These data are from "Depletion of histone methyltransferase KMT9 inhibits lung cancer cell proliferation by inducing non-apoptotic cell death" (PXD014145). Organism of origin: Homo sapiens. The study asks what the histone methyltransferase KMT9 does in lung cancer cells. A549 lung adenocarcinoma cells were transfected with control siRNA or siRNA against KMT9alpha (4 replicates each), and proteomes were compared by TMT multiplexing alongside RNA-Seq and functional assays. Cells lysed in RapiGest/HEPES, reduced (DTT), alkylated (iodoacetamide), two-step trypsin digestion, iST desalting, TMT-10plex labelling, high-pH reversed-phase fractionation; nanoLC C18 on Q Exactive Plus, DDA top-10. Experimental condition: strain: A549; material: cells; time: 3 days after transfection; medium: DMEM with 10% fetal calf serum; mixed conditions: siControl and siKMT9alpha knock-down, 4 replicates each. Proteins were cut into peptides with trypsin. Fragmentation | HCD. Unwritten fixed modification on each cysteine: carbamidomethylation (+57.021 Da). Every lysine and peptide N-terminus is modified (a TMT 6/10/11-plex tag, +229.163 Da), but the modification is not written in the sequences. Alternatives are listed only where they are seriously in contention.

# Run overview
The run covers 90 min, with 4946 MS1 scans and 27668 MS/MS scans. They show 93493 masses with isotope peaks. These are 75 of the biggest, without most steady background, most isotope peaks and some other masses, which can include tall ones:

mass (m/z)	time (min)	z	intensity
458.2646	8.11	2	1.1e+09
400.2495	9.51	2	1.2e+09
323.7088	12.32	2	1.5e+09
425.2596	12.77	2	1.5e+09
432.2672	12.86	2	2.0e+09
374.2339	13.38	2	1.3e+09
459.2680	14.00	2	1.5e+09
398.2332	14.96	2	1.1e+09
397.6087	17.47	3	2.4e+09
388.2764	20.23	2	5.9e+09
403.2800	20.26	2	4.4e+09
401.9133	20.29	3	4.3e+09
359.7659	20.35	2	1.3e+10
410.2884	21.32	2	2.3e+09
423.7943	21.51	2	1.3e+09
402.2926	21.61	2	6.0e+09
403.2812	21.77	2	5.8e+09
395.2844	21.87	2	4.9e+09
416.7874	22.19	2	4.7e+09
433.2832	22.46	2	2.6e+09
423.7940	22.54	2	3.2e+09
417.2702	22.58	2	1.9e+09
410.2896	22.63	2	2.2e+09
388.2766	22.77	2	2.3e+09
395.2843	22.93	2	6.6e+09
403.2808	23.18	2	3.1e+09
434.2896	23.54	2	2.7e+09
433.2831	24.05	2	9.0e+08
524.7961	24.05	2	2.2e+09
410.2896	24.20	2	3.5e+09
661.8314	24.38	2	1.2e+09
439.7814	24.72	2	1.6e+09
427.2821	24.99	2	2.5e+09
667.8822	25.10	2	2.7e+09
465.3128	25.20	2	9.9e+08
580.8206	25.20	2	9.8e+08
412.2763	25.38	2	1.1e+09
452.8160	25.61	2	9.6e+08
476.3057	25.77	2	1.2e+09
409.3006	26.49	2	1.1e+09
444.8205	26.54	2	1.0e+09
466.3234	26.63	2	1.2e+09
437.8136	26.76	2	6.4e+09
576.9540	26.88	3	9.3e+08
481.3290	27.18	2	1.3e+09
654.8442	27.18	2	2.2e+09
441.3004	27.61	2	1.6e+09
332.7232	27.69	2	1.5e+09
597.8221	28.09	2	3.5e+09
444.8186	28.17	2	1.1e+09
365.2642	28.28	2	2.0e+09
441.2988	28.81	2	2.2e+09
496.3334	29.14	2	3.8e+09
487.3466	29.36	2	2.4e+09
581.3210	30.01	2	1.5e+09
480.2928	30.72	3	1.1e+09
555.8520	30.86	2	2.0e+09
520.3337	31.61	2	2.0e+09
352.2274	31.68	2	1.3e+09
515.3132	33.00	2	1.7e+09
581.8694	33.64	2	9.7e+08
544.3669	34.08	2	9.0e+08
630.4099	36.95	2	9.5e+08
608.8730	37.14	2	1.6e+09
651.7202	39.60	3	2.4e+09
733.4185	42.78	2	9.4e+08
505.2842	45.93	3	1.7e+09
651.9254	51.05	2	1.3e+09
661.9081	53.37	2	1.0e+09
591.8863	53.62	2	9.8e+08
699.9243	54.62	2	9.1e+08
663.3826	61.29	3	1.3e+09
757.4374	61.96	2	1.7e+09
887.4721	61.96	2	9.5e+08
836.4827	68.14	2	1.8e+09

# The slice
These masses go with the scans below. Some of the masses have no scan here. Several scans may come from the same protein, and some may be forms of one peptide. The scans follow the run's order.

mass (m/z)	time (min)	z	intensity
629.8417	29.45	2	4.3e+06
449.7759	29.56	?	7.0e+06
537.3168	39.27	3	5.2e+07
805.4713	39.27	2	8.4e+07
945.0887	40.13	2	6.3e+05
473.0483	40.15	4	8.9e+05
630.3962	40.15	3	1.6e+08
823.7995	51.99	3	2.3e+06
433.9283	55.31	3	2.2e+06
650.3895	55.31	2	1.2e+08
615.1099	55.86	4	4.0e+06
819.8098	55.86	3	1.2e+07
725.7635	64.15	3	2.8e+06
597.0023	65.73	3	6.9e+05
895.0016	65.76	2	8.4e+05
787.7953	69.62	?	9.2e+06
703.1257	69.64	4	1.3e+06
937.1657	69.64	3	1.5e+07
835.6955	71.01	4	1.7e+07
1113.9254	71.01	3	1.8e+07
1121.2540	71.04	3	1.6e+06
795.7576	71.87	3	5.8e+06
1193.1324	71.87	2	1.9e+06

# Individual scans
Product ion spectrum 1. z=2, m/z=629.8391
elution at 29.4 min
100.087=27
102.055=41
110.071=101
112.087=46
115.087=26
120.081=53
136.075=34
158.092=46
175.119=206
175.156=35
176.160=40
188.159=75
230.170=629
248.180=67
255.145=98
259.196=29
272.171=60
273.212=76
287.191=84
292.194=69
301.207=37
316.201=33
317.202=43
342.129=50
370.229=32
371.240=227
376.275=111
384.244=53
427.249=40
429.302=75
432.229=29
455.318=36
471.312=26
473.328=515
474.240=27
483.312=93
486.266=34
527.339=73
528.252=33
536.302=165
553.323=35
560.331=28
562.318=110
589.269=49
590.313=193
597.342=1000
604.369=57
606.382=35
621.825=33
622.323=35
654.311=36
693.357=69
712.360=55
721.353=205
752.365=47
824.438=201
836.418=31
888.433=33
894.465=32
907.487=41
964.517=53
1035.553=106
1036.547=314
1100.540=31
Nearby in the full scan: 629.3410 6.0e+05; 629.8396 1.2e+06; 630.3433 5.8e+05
Explained peaks:
whole tag: 230.170
y(3): 371.240
y(1): 175.119
b(6)-64: 824.438
y(2)-17: 255.145
b(3)-64: 483.312
a(1): 273.212
y(2): 272.171
y(6): 712.360
b(2)-64: 384.244
immonium R-17: 112.087
y(1)-17: 158.092
immonium E: 102.055
b(1): 301.207
y(4): 486.266
b(6): 888.433
y(8)-64: 894.465
Sequences that fit: {"AM[+15.9949]VPEDVPR": "90%"}
From: Histone-lysine N-methyltransferase 2B (KMT2B, Q9UMN6)

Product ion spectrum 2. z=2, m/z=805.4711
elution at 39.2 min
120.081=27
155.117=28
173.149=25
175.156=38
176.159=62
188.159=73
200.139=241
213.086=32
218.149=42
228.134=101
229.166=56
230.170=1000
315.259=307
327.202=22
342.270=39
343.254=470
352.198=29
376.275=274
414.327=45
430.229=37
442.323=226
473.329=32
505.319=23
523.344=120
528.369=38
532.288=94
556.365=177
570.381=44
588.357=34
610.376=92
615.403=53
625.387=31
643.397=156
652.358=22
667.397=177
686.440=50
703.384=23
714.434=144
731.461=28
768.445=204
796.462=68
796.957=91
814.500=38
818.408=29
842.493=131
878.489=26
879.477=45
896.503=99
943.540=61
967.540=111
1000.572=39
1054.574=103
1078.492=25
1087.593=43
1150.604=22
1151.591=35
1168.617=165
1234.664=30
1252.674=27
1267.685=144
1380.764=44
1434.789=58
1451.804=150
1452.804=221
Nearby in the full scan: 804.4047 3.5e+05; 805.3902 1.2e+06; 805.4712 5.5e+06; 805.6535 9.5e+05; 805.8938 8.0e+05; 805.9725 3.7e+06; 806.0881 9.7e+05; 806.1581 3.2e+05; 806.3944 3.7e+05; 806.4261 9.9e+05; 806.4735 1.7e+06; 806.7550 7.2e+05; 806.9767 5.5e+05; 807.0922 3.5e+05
Explained peaks:
whole tag: 230.170
b(1): 343.254
a(1): 315.259
y(1): 376.275
b(2): 442.323
y(5): 768.445
b(3): 556.365
y(4): 667.397
y(9): 1168.617
b(4): 643.397
b(5): 714.434
y(10): 1267.685
b(6): 842.493
y(2): 523.344
y(7): 967.540
y(8): 1054.574
y(6): 896.503
y(3): 610.376
parent-17^2: 796.957
parent-18^2: 796.462
b(7): 943.540
a(4): 615.403
a(5): 686.440
a(2): 414.327
y(6)-17: 879.477
b(9): 1087.593
a(3): 528.369
a(6): 814.500
y(9)-17: 1151.591
b(4)-18: 625.387
b(10): 1234.664
immonium F: 120.081
y(6)-18: 878.489
y(9)-18: 1150.604
Sequences that fit: {"IVNSAQTGSFK": "99%"}
From: ATP synthase F(0) complex subunit g, mitochondrial (ATP5MG, O75964)

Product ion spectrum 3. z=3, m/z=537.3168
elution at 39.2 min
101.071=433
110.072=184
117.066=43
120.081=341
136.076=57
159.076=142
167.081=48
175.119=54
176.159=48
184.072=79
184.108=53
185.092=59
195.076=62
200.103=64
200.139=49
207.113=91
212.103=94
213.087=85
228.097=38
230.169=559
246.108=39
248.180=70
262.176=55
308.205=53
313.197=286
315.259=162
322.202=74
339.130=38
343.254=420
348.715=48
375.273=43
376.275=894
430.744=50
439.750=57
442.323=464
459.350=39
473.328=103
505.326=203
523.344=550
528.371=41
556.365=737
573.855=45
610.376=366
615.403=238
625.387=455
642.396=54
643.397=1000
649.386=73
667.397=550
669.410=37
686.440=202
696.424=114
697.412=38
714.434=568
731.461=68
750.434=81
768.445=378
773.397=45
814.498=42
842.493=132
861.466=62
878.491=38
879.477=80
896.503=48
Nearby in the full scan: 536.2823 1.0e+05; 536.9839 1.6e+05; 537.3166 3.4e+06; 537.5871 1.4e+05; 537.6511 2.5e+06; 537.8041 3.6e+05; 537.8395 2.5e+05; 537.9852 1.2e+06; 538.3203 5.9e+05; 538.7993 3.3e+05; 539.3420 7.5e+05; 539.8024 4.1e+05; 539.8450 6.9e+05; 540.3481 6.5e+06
The same neutral mass as scan 2, at another charge and at about the same time. Shared peaks include that scan's b(5), b(6), y(1), y(2), y(3), y(4), y(5) and y(6).
Explained peaks:
b(4): 643.397
y(1): 376.275
b(3): 556.365
b(5): 714.434
whole tag: 230.169
y(2): 523.344
y(4): 667.397
b(2): 442.323
b(4)-18: 625.387
immonium Q: 101.071
b(1): 343.254
y(5): 768.445
y(3): 610.376
immonium F: 120.081
a(4): 615.403
a(5): 686.440
a(1): 315.259
internal SA: 159.076
b(6): 842.493
b(5)-18: 696.424
y(5)-18: 750.434
y(6)-17: 879.477
y(4)-18: 649.386
internal AQ: 200.103
y(6)-18^2: 439.750
y(2)^2: 262.176
y(6): 896.503
a(6): 814.498
a(3): 528.371
internal TGS: 246.108
y(6)-18: 878.491
b(5)-17: 697.412
internal TGS-18: 228.097
Sequences that fit: {"IVNSAQTGSFK": "99%"}
From: ATP synthase F(0) complex subunit g, mitochondrial (ATP5MG, O75964)

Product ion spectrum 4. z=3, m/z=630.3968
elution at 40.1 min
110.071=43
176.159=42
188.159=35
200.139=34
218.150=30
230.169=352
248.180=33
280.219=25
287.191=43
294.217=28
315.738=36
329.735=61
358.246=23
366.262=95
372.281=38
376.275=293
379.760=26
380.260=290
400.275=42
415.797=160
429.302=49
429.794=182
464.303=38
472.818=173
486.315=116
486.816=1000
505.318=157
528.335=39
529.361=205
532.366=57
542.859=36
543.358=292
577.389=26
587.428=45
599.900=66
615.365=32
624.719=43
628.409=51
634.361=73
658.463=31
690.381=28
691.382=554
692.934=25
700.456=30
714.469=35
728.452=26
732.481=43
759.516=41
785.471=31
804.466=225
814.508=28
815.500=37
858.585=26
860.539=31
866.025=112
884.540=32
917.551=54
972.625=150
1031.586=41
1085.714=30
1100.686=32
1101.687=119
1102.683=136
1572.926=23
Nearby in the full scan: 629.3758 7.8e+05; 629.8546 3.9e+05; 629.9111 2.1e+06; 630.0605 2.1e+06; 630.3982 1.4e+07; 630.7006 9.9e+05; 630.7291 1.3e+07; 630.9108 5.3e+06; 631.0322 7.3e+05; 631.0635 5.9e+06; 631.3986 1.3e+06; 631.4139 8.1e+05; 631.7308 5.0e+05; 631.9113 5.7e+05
Explained peaks:
b(5)^2: 486.816
y(4): 691.382
whole tag: 230.169
y(1): 376.275
b(6)^2: 543.358
b(3)^2: 380.260
y(5): 804.466
b(4)^2: 429.794
y(2): 505.318
b(5): 972.625
y(3): 634.361
b(7)^2: 599.900
b(2)^2: 329.735
y(6): 917.551
b(8)^2: 628.409
b(1): 587.428
parent-17^3: 624.719
y(7): 1031.586
b(3): 759.516
b(2): 658.463
b(6): 1085.714
b(1)^2: 294.217
b(4): 858.585
b(9)^2: 692.934
Sequences that fit: {"KATVNLLGEEK": "99%"}
From: Receptor expression-enhancing protein 5 (REEP5, Q00765)

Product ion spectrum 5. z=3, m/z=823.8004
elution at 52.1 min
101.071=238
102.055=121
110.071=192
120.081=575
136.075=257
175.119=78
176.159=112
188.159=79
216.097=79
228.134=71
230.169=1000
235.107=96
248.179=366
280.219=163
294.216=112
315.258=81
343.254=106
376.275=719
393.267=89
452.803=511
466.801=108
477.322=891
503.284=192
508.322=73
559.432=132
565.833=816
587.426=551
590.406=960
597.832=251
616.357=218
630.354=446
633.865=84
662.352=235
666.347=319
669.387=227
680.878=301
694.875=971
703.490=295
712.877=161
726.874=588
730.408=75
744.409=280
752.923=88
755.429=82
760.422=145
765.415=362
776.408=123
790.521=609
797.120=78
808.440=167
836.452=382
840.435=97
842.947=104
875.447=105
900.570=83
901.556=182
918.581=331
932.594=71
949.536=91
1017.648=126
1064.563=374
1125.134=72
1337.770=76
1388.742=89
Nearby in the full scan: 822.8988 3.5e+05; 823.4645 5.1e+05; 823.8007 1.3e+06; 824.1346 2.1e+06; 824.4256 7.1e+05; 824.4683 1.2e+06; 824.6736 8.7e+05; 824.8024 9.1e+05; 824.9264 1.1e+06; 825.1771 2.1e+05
Explained peaks:
whole tag: 230.169
y(3): 590.406
y(2): 477.322
y(1): 376.275
y(5): 790.521
b(8)^2: 726.874
immonium F: 120.081
b(1): 587.426
y(6): 918.581
y(4): 703.490
b(6)^2: 597.832
immonium Q: 101.071
b(7)^2: 662.352
y(6)-17: 901.556
a(1): 559.432
y(7): 1017.648
b(9)^2: 776.408
immonium E: 102.055
b(1)^2: 294.216
b(4)^2: 466.801
b(11)-17^2: 875.447
b(10)^2: 840.435
b(3)^2: 393.267
b(8)-64: 1388.742
y(6)-18: 900.570
internal QS: 216.097
internal VQ: 228.134
b(4): 932.594
Sequences that fit: {"KPTFM[+15.9949]DEEVQSILTK": "99%"}
From: Small ribosomal subunit protein mS22 (MRPS22, P82650)

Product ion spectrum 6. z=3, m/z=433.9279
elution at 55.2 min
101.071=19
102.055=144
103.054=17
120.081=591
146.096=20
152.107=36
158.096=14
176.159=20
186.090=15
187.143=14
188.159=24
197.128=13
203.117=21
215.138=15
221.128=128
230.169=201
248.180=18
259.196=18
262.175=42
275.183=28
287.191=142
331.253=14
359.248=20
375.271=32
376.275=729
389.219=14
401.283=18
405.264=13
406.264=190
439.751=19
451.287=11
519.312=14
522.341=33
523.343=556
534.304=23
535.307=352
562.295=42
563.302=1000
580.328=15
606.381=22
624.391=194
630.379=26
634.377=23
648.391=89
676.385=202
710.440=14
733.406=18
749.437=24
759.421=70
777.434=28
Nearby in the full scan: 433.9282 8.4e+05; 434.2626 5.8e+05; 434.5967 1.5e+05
Explained peaks:
b(3): 563.302
y(1): 376.275
immonium F: 120.081
y(2): 523.343
a(3): 535.307
b(4): 676.385
whole tag: 230.169
y(3): 624.391
a(2): 406.264
immonium E: 102.055
b(1): 287.191
a(4): 648.391
b(5)-18: 759.421
y(2)^2: 262.175
b(5): 777.434
a(5): 749.437
y(3)-18: 606.381
y(1)-17: 359.248
a(1): 259.196
internal LT: 215.138
internal LT-28: 187.143
internal LT-18: 197.128
Sequences that fit: {"GFELTFK": "98%"}
From: Dolichyl-diphosphooligosaccharide--protein glycosyltransferase 48 kDa subunit (DDOST, P39656)

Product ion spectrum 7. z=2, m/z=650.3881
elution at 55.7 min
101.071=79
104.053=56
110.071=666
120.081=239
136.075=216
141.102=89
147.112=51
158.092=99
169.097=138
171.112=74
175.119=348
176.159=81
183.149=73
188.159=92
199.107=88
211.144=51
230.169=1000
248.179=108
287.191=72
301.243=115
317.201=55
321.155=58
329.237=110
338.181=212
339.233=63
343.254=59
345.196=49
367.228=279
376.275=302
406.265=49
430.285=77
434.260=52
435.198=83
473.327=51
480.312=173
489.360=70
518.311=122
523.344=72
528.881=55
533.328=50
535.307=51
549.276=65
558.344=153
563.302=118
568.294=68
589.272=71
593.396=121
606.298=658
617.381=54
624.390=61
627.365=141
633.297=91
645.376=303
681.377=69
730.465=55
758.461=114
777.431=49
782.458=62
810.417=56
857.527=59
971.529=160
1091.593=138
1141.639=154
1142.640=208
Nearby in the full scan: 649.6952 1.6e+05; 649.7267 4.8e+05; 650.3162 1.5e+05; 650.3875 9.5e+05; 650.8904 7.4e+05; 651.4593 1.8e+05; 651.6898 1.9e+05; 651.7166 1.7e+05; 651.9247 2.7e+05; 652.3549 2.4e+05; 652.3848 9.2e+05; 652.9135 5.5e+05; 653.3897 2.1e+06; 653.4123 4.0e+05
Same neutral mass as scan 6, in a different charge state and at about the same time. The peaks in common include scan 6's b(1), b(3), b(5), y(1), y(2) and y(3).
Explained peaks:
whole tag: 230.169
y(1): 376.275
immonium F: 120.081
b(3): 563.302
b(1): 287.191
y(2): 523.344
y(3): 624.390
b(2): 434.260
a(3): 535.307
b(5): 777.431
a(2): 406.265
Sequences that fit: {"GFELTFK": "90%"}
From: Dolichyl-diphosphooligosaccharide--protein glycosyltransferase 48 kDa subunit (DDOST, P39656)

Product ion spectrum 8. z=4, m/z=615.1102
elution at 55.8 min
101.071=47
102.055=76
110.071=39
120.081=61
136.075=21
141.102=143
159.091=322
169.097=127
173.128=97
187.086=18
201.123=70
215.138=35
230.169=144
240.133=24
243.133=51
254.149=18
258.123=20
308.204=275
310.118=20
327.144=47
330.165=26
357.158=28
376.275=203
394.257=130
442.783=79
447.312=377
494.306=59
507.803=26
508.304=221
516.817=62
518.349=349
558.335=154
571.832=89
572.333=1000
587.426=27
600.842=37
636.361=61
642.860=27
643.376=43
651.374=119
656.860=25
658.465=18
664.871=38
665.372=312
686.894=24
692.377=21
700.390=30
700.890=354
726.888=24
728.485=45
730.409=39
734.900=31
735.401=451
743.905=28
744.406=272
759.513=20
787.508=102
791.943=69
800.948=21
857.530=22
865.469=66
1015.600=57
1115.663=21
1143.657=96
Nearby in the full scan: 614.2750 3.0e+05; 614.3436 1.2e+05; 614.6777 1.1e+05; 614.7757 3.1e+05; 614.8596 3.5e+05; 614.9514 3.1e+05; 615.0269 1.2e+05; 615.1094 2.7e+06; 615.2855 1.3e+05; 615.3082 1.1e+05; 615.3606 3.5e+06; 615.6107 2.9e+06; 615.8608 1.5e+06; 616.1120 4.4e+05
Explained peaks:
b(6)^2: 572.333
b(9)-18^2: 735.401
y(2): 447.312
b(8)^2: 700.890
y(3): 518.349
immonium W: 159.091
b(7)^2: 665.372
y(4)^2: 308.204
b(9)^2: 744.406
b(5)^2: 508.304
y(1): 376.275
whole tag: 230.169
internal PA-28: 141.102
b(3)^2: 394.257
internal PA: 169.097
b(3): 787.508
internal SL-28: 173.128
b(6): 1143.657
b(4)^2: 442.783
immonium E: 102.055
internal SL: 201.123
b(10)-18^2: 791.943
b(11)^2: 865.469
b(5): 1015.600
internal LE: 243.133
immonium Q: 101.071
y(5): 728.485
internal LE-28: 215.138
internal PMQ: 357.158
b(1): 587.426
internal SLE: 330.165
b(7)-17^2: 656.860
internal PAA: 240.133
y(6): 857.530
a(6): 1115.663
b(10)^2: 800.948
b(8)-17^2: 692.377
internal WA: 258.123
a(3): 759.513
b(2): 658.465
Sequences that fit: {"KAEPMQWASLELPAAK": "99%"}
From: Cysteine and histidine-rich domain-containing protein 1 (CHORDC1, Q9UHD1)

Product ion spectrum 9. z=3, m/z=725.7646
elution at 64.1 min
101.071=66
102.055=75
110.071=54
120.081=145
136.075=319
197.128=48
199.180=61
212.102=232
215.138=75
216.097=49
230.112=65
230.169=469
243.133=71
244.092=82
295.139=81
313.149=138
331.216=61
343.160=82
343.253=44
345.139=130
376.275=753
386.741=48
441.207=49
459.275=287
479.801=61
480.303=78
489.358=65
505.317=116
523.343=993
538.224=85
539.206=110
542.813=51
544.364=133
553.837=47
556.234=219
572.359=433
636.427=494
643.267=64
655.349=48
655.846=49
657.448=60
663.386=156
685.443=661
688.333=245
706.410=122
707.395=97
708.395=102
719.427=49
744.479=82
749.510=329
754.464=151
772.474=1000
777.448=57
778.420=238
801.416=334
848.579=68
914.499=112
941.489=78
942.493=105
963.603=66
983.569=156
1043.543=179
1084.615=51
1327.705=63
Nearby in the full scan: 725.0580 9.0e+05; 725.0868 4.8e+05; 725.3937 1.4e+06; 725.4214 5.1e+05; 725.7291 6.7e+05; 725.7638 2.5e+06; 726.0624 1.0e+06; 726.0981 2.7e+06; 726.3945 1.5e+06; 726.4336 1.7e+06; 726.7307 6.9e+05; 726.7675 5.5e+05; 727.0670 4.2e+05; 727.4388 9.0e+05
Explained peaks:
b(5): 772.474
y(2): 523.343
y(1): 376.275
b(4): 685.443
y(3): 636.427
whole tag: 230.169
b(3): 572.359
y(4): 749.510
b(2): 459.275
internal PN: 212.102
internal PNTQD: 556.234
b(7): 983.569
b(5)-18: 754.464
immonium F: 120.081
internal PNT: 313.149
a(3): 544.364
internal TQD: 345.139
a(5): 744.479
internal QD: 244.092
internal QDV: 343.160
internal PNT-18: 295.139
y(5): 848.579
immonium Q: 101.071
y(6): 963.603
internal TQ: 230.112
b(10): 1327.705
b(1): 331.216
a(4): 657.448
b(8): 1084.615
internal NT: 216.097
internal PNTQ: 441.207
Sequences that fit: {"TQILSPNTQDVLIFK": "99%"}
From: N-acetylgalactosamine kinase (GALK2, Q01415)

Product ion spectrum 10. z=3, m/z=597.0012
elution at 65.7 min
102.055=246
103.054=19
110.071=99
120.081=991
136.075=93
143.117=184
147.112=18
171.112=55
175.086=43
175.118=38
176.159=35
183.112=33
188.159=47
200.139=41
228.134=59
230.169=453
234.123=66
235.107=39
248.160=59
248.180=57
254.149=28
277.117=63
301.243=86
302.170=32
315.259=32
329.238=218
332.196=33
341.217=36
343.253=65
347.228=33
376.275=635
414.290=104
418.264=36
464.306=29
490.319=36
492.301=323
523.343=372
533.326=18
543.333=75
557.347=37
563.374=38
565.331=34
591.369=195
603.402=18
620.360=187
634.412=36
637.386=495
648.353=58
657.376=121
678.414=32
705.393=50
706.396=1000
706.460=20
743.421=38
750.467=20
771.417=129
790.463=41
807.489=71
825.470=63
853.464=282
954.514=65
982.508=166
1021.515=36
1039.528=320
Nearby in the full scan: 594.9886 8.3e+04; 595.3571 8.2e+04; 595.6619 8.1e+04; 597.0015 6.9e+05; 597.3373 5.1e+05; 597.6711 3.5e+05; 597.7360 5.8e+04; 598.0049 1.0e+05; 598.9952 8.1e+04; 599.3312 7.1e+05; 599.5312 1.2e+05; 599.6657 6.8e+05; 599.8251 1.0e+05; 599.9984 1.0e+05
Explained peaks:
b(4): 706.396
immonium F: 120.081
y(1): 376.275
y(3): 637.386
whole tag: 230.169
y(2): 523.343
b(2): 492.301
b(7): 1039.528
b(5): 853.464
immonium E: 102.055
b(1): 329.238
b(3): 591.369
y(3)-17: 620.360
internal GI-28: 143.117
b(6): 982.508
immonium Y: 136.075
a(1): 301.243
y(5): 807.489
a(6): 954.514
a(5): 825.470
internal FE: 277.117
internal IN: 228.134
internal GI: 171.112
y(5)-17: 790.463
internal IN-28: 200.139
a(3): 563.374
b(7)-18: 1021.515
a(2): 464.306
y(4): 750.467
Sequences that fit: {"VYVDFEGINFK": "99%"}
From: Histone-lysine N-methyltransferase 2B (KMT2B, Q9UMN6)

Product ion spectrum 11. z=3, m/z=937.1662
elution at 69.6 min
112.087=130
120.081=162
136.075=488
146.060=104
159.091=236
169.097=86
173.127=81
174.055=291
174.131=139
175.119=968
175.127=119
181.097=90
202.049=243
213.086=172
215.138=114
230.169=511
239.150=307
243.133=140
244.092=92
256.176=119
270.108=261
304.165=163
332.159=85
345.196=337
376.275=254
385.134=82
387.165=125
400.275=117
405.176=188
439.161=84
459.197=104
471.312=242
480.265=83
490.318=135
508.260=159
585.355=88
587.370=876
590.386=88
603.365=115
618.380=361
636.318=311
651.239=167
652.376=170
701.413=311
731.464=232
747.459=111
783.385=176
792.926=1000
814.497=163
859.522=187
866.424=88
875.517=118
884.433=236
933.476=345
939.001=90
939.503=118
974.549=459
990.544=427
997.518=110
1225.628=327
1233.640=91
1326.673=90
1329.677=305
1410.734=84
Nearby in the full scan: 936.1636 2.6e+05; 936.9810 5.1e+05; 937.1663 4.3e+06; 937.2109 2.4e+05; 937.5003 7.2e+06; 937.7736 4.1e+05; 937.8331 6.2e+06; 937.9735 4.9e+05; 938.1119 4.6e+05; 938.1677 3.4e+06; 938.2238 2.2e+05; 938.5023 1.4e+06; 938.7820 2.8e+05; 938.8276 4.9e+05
Explained peaks:
y(14)^2: 792.926
y(1): 175.119
whole tag: 230.169
immonium Y: 136.075
y(8): 933.476
b(1): 345.196
b(8): 1225.628
b(3): 636.318
y(12): 1329.677
immonium W: 159.091
b(5): 884.433
b(4): 783.385
immonium F: 120.081
b(2): 508.260
immonium R-17: 112.087
b(14)^2+i: 939.503
b(6): 997.518
y(3)-17: 459.197
b(14)^2: 939.001
b(5)-18: 866.424
a(2): 480.265
Sequences that fit: {"DYQFTILDVRPALDSLSAVWDR": "90%"}
From: Holocytochrome c-type synthase (HCCS, P53701)

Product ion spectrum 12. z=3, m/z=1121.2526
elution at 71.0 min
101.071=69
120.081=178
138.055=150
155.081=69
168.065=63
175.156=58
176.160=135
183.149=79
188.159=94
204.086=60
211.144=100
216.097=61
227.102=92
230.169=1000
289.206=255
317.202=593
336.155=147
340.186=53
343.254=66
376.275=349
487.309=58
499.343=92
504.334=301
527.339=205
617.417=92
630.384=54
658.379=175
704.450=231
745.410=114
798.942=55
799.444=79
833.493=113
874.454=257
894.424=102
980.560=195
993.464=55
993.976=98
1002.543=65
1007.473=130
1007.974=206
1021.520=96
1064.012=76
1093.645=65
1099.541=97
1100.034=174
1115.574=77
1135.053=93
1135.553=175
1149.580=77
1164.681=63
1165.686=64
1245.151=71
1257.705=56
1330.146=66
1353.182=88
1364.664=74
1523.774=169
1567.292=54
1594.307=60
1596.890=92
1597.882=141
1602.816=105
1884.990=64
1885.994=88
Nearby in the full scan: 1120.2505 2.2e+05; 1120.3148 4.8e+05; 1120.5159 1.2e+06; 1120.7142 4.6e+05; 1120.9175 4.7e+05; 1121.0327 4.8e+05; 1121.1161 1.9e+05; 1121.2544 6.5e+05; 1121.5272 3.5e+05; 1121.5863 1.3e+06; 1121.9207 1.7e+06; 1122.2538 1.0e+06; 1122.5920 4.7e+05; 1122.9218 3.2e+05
Explained peaks:
whole tag: 230.169
b(1): 317.202
y(1): 376.275
y(2): 504.334
b(6): 874.454
a(1): 289.206
y(4): 704.450
b(3): 527.339
y(6): 980.560
immonium F: 120.081
b(4): 658.379
internal E[+21.9819]LA: 336.155
y(12)+i: 1597.882
b(5): 745.410
y(5): 833.493
internal PL: 211.144
b(7): 1021.520
y(12): 1596.890
a(3): 499.343
y(3): 617.417
y(15)+i: 1885.994
internal PL-28: 183.149
y(12)^2+i: 799.444
parent-17^3: 1115.574
b(8): 1149.580
b(10): 1364.664
immonium Q: 101.071
y(7): 1093.645
y(8)+i: 1165.686
y(15): 1884.990
y(8): 1164.681
internal QS: 216.097
y(2)-17: 487.309
y(12)^2: 798.942
a(4): 630.384
Sequences that fit: {"SPLMSEFQSQISSNPELAAIFESIQK with a sodium ion in place of a proton (+21.982 Da); the site is not settled": "90%"}
From: Cullin-associated NEDD8-dissociated protein 1 (CAND1, Q86VP6)

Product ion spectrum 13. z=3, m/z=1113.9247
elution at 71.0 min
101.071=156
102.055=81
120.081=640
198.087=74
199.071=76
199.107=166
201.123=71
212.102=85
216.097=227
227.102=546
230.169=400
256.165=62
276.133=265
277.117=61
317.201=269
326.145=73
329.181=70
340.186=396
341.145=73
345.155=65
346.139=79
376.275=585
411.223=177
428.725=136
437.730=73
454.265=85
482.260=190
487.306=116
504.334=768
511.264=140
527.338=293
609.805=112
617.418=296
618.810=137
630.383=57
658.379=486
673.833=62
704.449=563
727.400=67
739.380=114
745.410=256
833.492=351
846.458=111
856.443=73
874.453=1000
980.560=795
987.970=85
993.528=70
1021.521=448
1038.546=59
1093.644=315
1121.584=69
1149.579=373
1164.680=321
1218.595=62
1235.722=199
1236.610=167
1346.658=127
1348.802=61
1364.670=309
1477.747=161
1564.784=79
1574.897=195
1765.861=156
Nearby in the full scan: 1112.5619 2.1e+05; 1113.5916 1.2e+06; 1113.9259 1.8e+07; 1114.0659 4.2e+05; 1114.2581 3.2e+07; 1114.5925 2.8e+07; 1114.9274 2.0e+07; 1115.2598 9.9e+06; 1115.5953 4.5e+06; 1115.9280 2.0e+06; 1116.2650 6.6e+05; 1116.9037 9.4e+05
Against scan 12, the neutral mass is about 21.98 Da lighter. Shared peaks include scan 12's y(1), y(2), y(3), y(4), y(5), y(6), y(7) and y(8). Shifted by that mass: that scan's y(12) to 1574.897.
Explained peaks:
b(6): 874.453
y(6): 980.560
y(2): 504.334
immonium F: 120.081
y(1): 376.275
y(4): 704.449
internal PE: 227.102
b(4): 658.379
b(7): 1021.521
whole tag: 230.169
internal PEL: 340.186
b(8): 1149.579
y(5): 833.492
y(8): 1164.680
y(7): 1093.644
b(10): 1364.670
y(3): 617.418
b(3): 527.338
b(1): 317.201
internal FQ: 276.133
b(5): 745.410
internal QS: 216.097
y(9): 1235.722
y(12): 1574.897
internal PELAA: 482.260
internal PELA: 411.223
b(9): 1236.610
internal PE-28: 199.107
b(11): 1477.747
immonium Q: 101.071
b(14): 1765.861
b(10)-18: 1346.658
y(2)-17: 487.306
a(6): 846.458
internal NP: 212.102
immonium E: 102.055
b(12): 1564.784
internal QS-18: 198.087
b(6)-18: 856.443
internal NPE: 341.145
internal IS: 201.123
internal SQI: 329.181
a(7): 993.528
a(8): 1121.584
b(5)-18: 727.400
internal LAA: 256.165
b(9)-18: 1218.595
y(10): 1348.802
internal EF: 277.117
a(4): 630.383
Sequences that fit: {"SPLMSEFQSQISSNPELAAIFESIQK": "99%"}
From: Cullin-associated NEDD8-dissociated protein 1 (CAND1, Q86VP6)

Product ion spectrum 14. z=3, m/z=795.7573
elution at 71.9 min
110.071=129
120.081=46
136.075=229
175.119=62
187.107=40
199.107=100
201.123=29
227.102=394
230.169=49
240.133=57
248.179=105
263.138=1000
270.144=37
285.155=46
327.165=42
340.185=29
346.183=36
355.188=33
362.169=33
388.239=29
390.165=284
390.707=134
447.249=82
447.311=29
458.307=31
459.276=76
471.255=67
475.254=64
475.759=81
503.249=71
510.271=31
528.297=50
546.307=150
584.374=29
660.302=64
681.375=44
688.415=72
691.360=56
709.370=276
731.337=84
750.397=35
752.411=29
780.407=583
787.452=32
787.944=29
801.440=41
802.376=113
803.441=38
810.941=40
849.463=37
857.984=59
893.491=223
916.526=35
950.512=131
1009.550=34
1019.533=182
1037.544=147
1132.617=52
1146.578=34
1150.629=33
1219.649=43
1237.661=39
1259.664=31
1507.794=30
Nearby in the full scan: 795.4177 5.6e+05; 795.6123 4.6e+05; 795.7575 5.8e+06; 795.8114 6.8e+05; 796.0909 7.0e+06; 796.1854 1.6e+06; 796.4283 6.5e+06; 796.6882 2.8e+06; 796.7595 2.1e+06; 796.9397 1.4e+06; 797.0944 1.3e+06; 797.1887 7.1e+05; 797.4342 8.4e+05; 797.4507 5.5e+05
Explained peaks:
y(2): 263.138
b(6): 780.407
internal PE: 227.102
internal PEY: 390.165
b(5): 709.370
immonium Y: 136.075
b(7): 893.491
b(9)-18: 1019.533
b(4): 546.307
b(9): 1037.544
b(8): 950.512
internal PE-28: 199.107
b(3): 459.276
internal LPEY: 503.249
b(5)-18: 691.360
b(10)-18: 1132.617
b(4)-18: 528.297
whole tag: 230.169
internal GNL: 285.155
immonium F: 120.081
a(5): 681.375
b(11)-18: 1219.649
internal SV: 187.107
b(11): 1237.661
a(9): 1009.550
b(10): 1150.629
b(14): 1507.794
a(6): 752.411
b(2): 388.239
internal LPE: 340.185
internal SI: 201.123
Sequences that fit: {"SAASYALGSISVGNLPEYLPF": "99%"}
From: Cullin-associated NEDD8-dissociated protein 1 (CAND1, Q86VP6)

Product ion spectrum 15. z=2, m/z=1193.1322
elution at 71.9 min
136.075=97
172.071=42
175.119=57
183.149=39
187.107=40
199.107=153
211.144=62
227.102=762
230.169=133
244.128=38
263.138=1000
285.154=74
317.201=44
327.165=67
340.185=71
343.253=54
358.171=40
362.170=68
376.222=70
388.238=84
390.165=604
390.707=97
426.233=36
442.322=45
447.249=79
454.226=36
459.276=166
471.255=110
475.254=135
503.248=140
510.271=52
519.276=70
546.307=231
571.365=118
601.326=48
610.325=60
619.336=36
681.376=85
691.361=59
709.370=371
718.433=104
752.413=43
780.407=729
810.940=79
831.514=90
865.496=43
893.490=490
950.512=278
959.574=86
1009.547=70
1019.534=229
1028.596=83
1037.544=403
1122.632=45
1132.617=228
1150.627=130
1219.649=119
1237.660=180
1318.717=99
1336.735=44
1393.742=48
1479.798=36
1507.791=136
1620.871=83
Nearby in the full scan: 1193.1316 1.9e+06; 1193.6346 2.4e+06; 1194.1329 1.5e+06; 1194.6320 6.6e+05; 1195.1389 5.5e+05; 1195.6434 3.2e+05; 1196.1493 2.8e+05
The same neutral mass as scan 14, in a different charge state and at about the same time. Shared peaks include scan 14's b(6), b(7), b(8), b(9), b(10), b(11), b(14) and y(2).
Explained peaks:
y(2): 263.138
internal PE: 227.102
b(6): 780.407
internal PEY: 390.165
b(7): 893.490
b(9): 1037.544
b(5): 709.370
b(8): 950.512
b(4): 546.307
b(9)-18: 1019.534
b(10)-18: 1132.617
b(11): 1237.660
b(3): 459.276
internal PE-28: 199.107
internal LPEY: 503.248
b(14): 1507.791
whole tag: 230.169
b(10): 1150.627
b(11)-18: 1219.649
b(12)-18: 1318.717
immonium Y: 136.075
a(5): 681.376
b(2): 388.238
b(15): 1620.871
internal GNL: 285.154
internal LPE: 340.185
y(3): 376.222
a(9): 1009.547
internal LP: 211.144
b(5)-18: 691.361
b(13): 1393.742
a(10): 1122.632
b(12): 1336.735
b(1): 317.201
a(6): 752.413
a(7): 865.496
internal GN: 172.071
internal SV: 187.107
internal SVGN: 358.171
internal LP-28: 183.149
internal SVG: 244.128
a(14): 1479.798
internal NLPE: 454.226
Sequences that fit: {"SAASYALGSISVGNLPEYLPF": "99%"}
From: Cullin-associated NEDD8-dissociated protein 1 (CAND1, Q86VP6)

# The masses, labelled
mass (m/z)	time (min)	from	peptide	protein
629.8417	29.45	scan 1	AM[+15.9949]VPEDVPR	KMT2B
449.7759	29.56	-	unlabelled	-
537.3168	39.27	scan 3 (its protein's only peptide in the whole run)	IVNSAQTGSFK	ATP5MG (rests on one peptide)
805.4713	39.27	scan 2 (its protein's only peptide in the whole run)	IVNSAQTGSFK	ATP5MG (rests on one peptide)
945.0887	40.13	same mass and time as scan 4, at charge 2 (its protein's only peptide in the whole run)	KATVNLLGEEK	REEP5 (rests on one peptide)
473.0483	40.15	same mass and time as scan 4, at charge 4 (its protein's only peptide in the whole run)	KATVNLLGEEK	REEP5 (rests on one peptide)
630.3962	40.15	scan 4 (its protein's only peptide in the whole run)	KATVNLLGEEK	REEP5 (rests on one peptide)
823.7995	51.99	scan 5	KPTFM[+15.9949]DEEVQSILTK	MRPS22
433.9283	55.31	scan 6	GFELTFK	DDOST
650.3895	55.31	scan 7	GFELTFK	DDOST
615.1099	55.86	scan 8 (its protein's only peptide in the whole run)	KAEPMQWASLELPAAK	CHORDC1 (rests on one peptide)
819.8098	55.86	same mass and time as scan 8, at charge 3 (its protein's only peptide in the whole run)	KAEPMQWASLELPAAK	CHORDC1 (rests on one peptide)
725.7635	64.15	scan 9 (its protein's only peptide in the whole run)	TQILSPNTQDVLIFK	GALK2 (rests on one peptide)
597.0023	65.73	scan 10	VYVDFEGINFK	KMT2B
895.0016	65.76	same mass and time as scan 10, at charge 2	VYVDFEGINFK	KMT2B
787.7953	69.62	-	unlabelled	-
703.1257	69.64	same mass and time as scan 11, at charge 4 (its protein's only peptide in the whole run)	DYQFTILDVRPALDSLSAVWDR	HCCS (rests on one peptide)
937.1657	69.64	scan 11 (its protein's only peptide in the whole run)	DYQFTILDVRPALDSLSAVWDR	HCCS (rests on one peptide)
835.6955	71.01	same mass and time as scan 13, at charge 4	SPLMSEFQSQISSNPELAAIFESIQK	CAND1
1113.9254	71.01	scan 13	SPLMSEFQSQISSNPELAAIFESIQK	CAND1
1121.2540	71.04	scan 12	SPLMSEFQSQISSNPELAAIFESIQK, carrying a sodium ion in place of a proton (+21.982 Da) at an undetermined site	CAND1
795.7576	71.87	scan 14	SAASYALGSISVGNLPEYLPF	CAND1
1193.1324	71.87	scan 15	SAASYALGSISVGNLPEYLPF	CAND1

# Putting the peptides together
- Scans 1 and 10: 2 peptides of Histone-lysine N-methyltransferase 2B (KMT2B, Q9UMN6). These scans cover residues 884-892 and 1706-1716 of its 2715 residues.
- Scans 12, 13, 14 and 15: 2 peptides of Cullin-associated NEDD8-dissociated protein 1 (CAND1, Q86VP6). These scans cover residues 874-894 and 1192-1217 of its 1230 residues.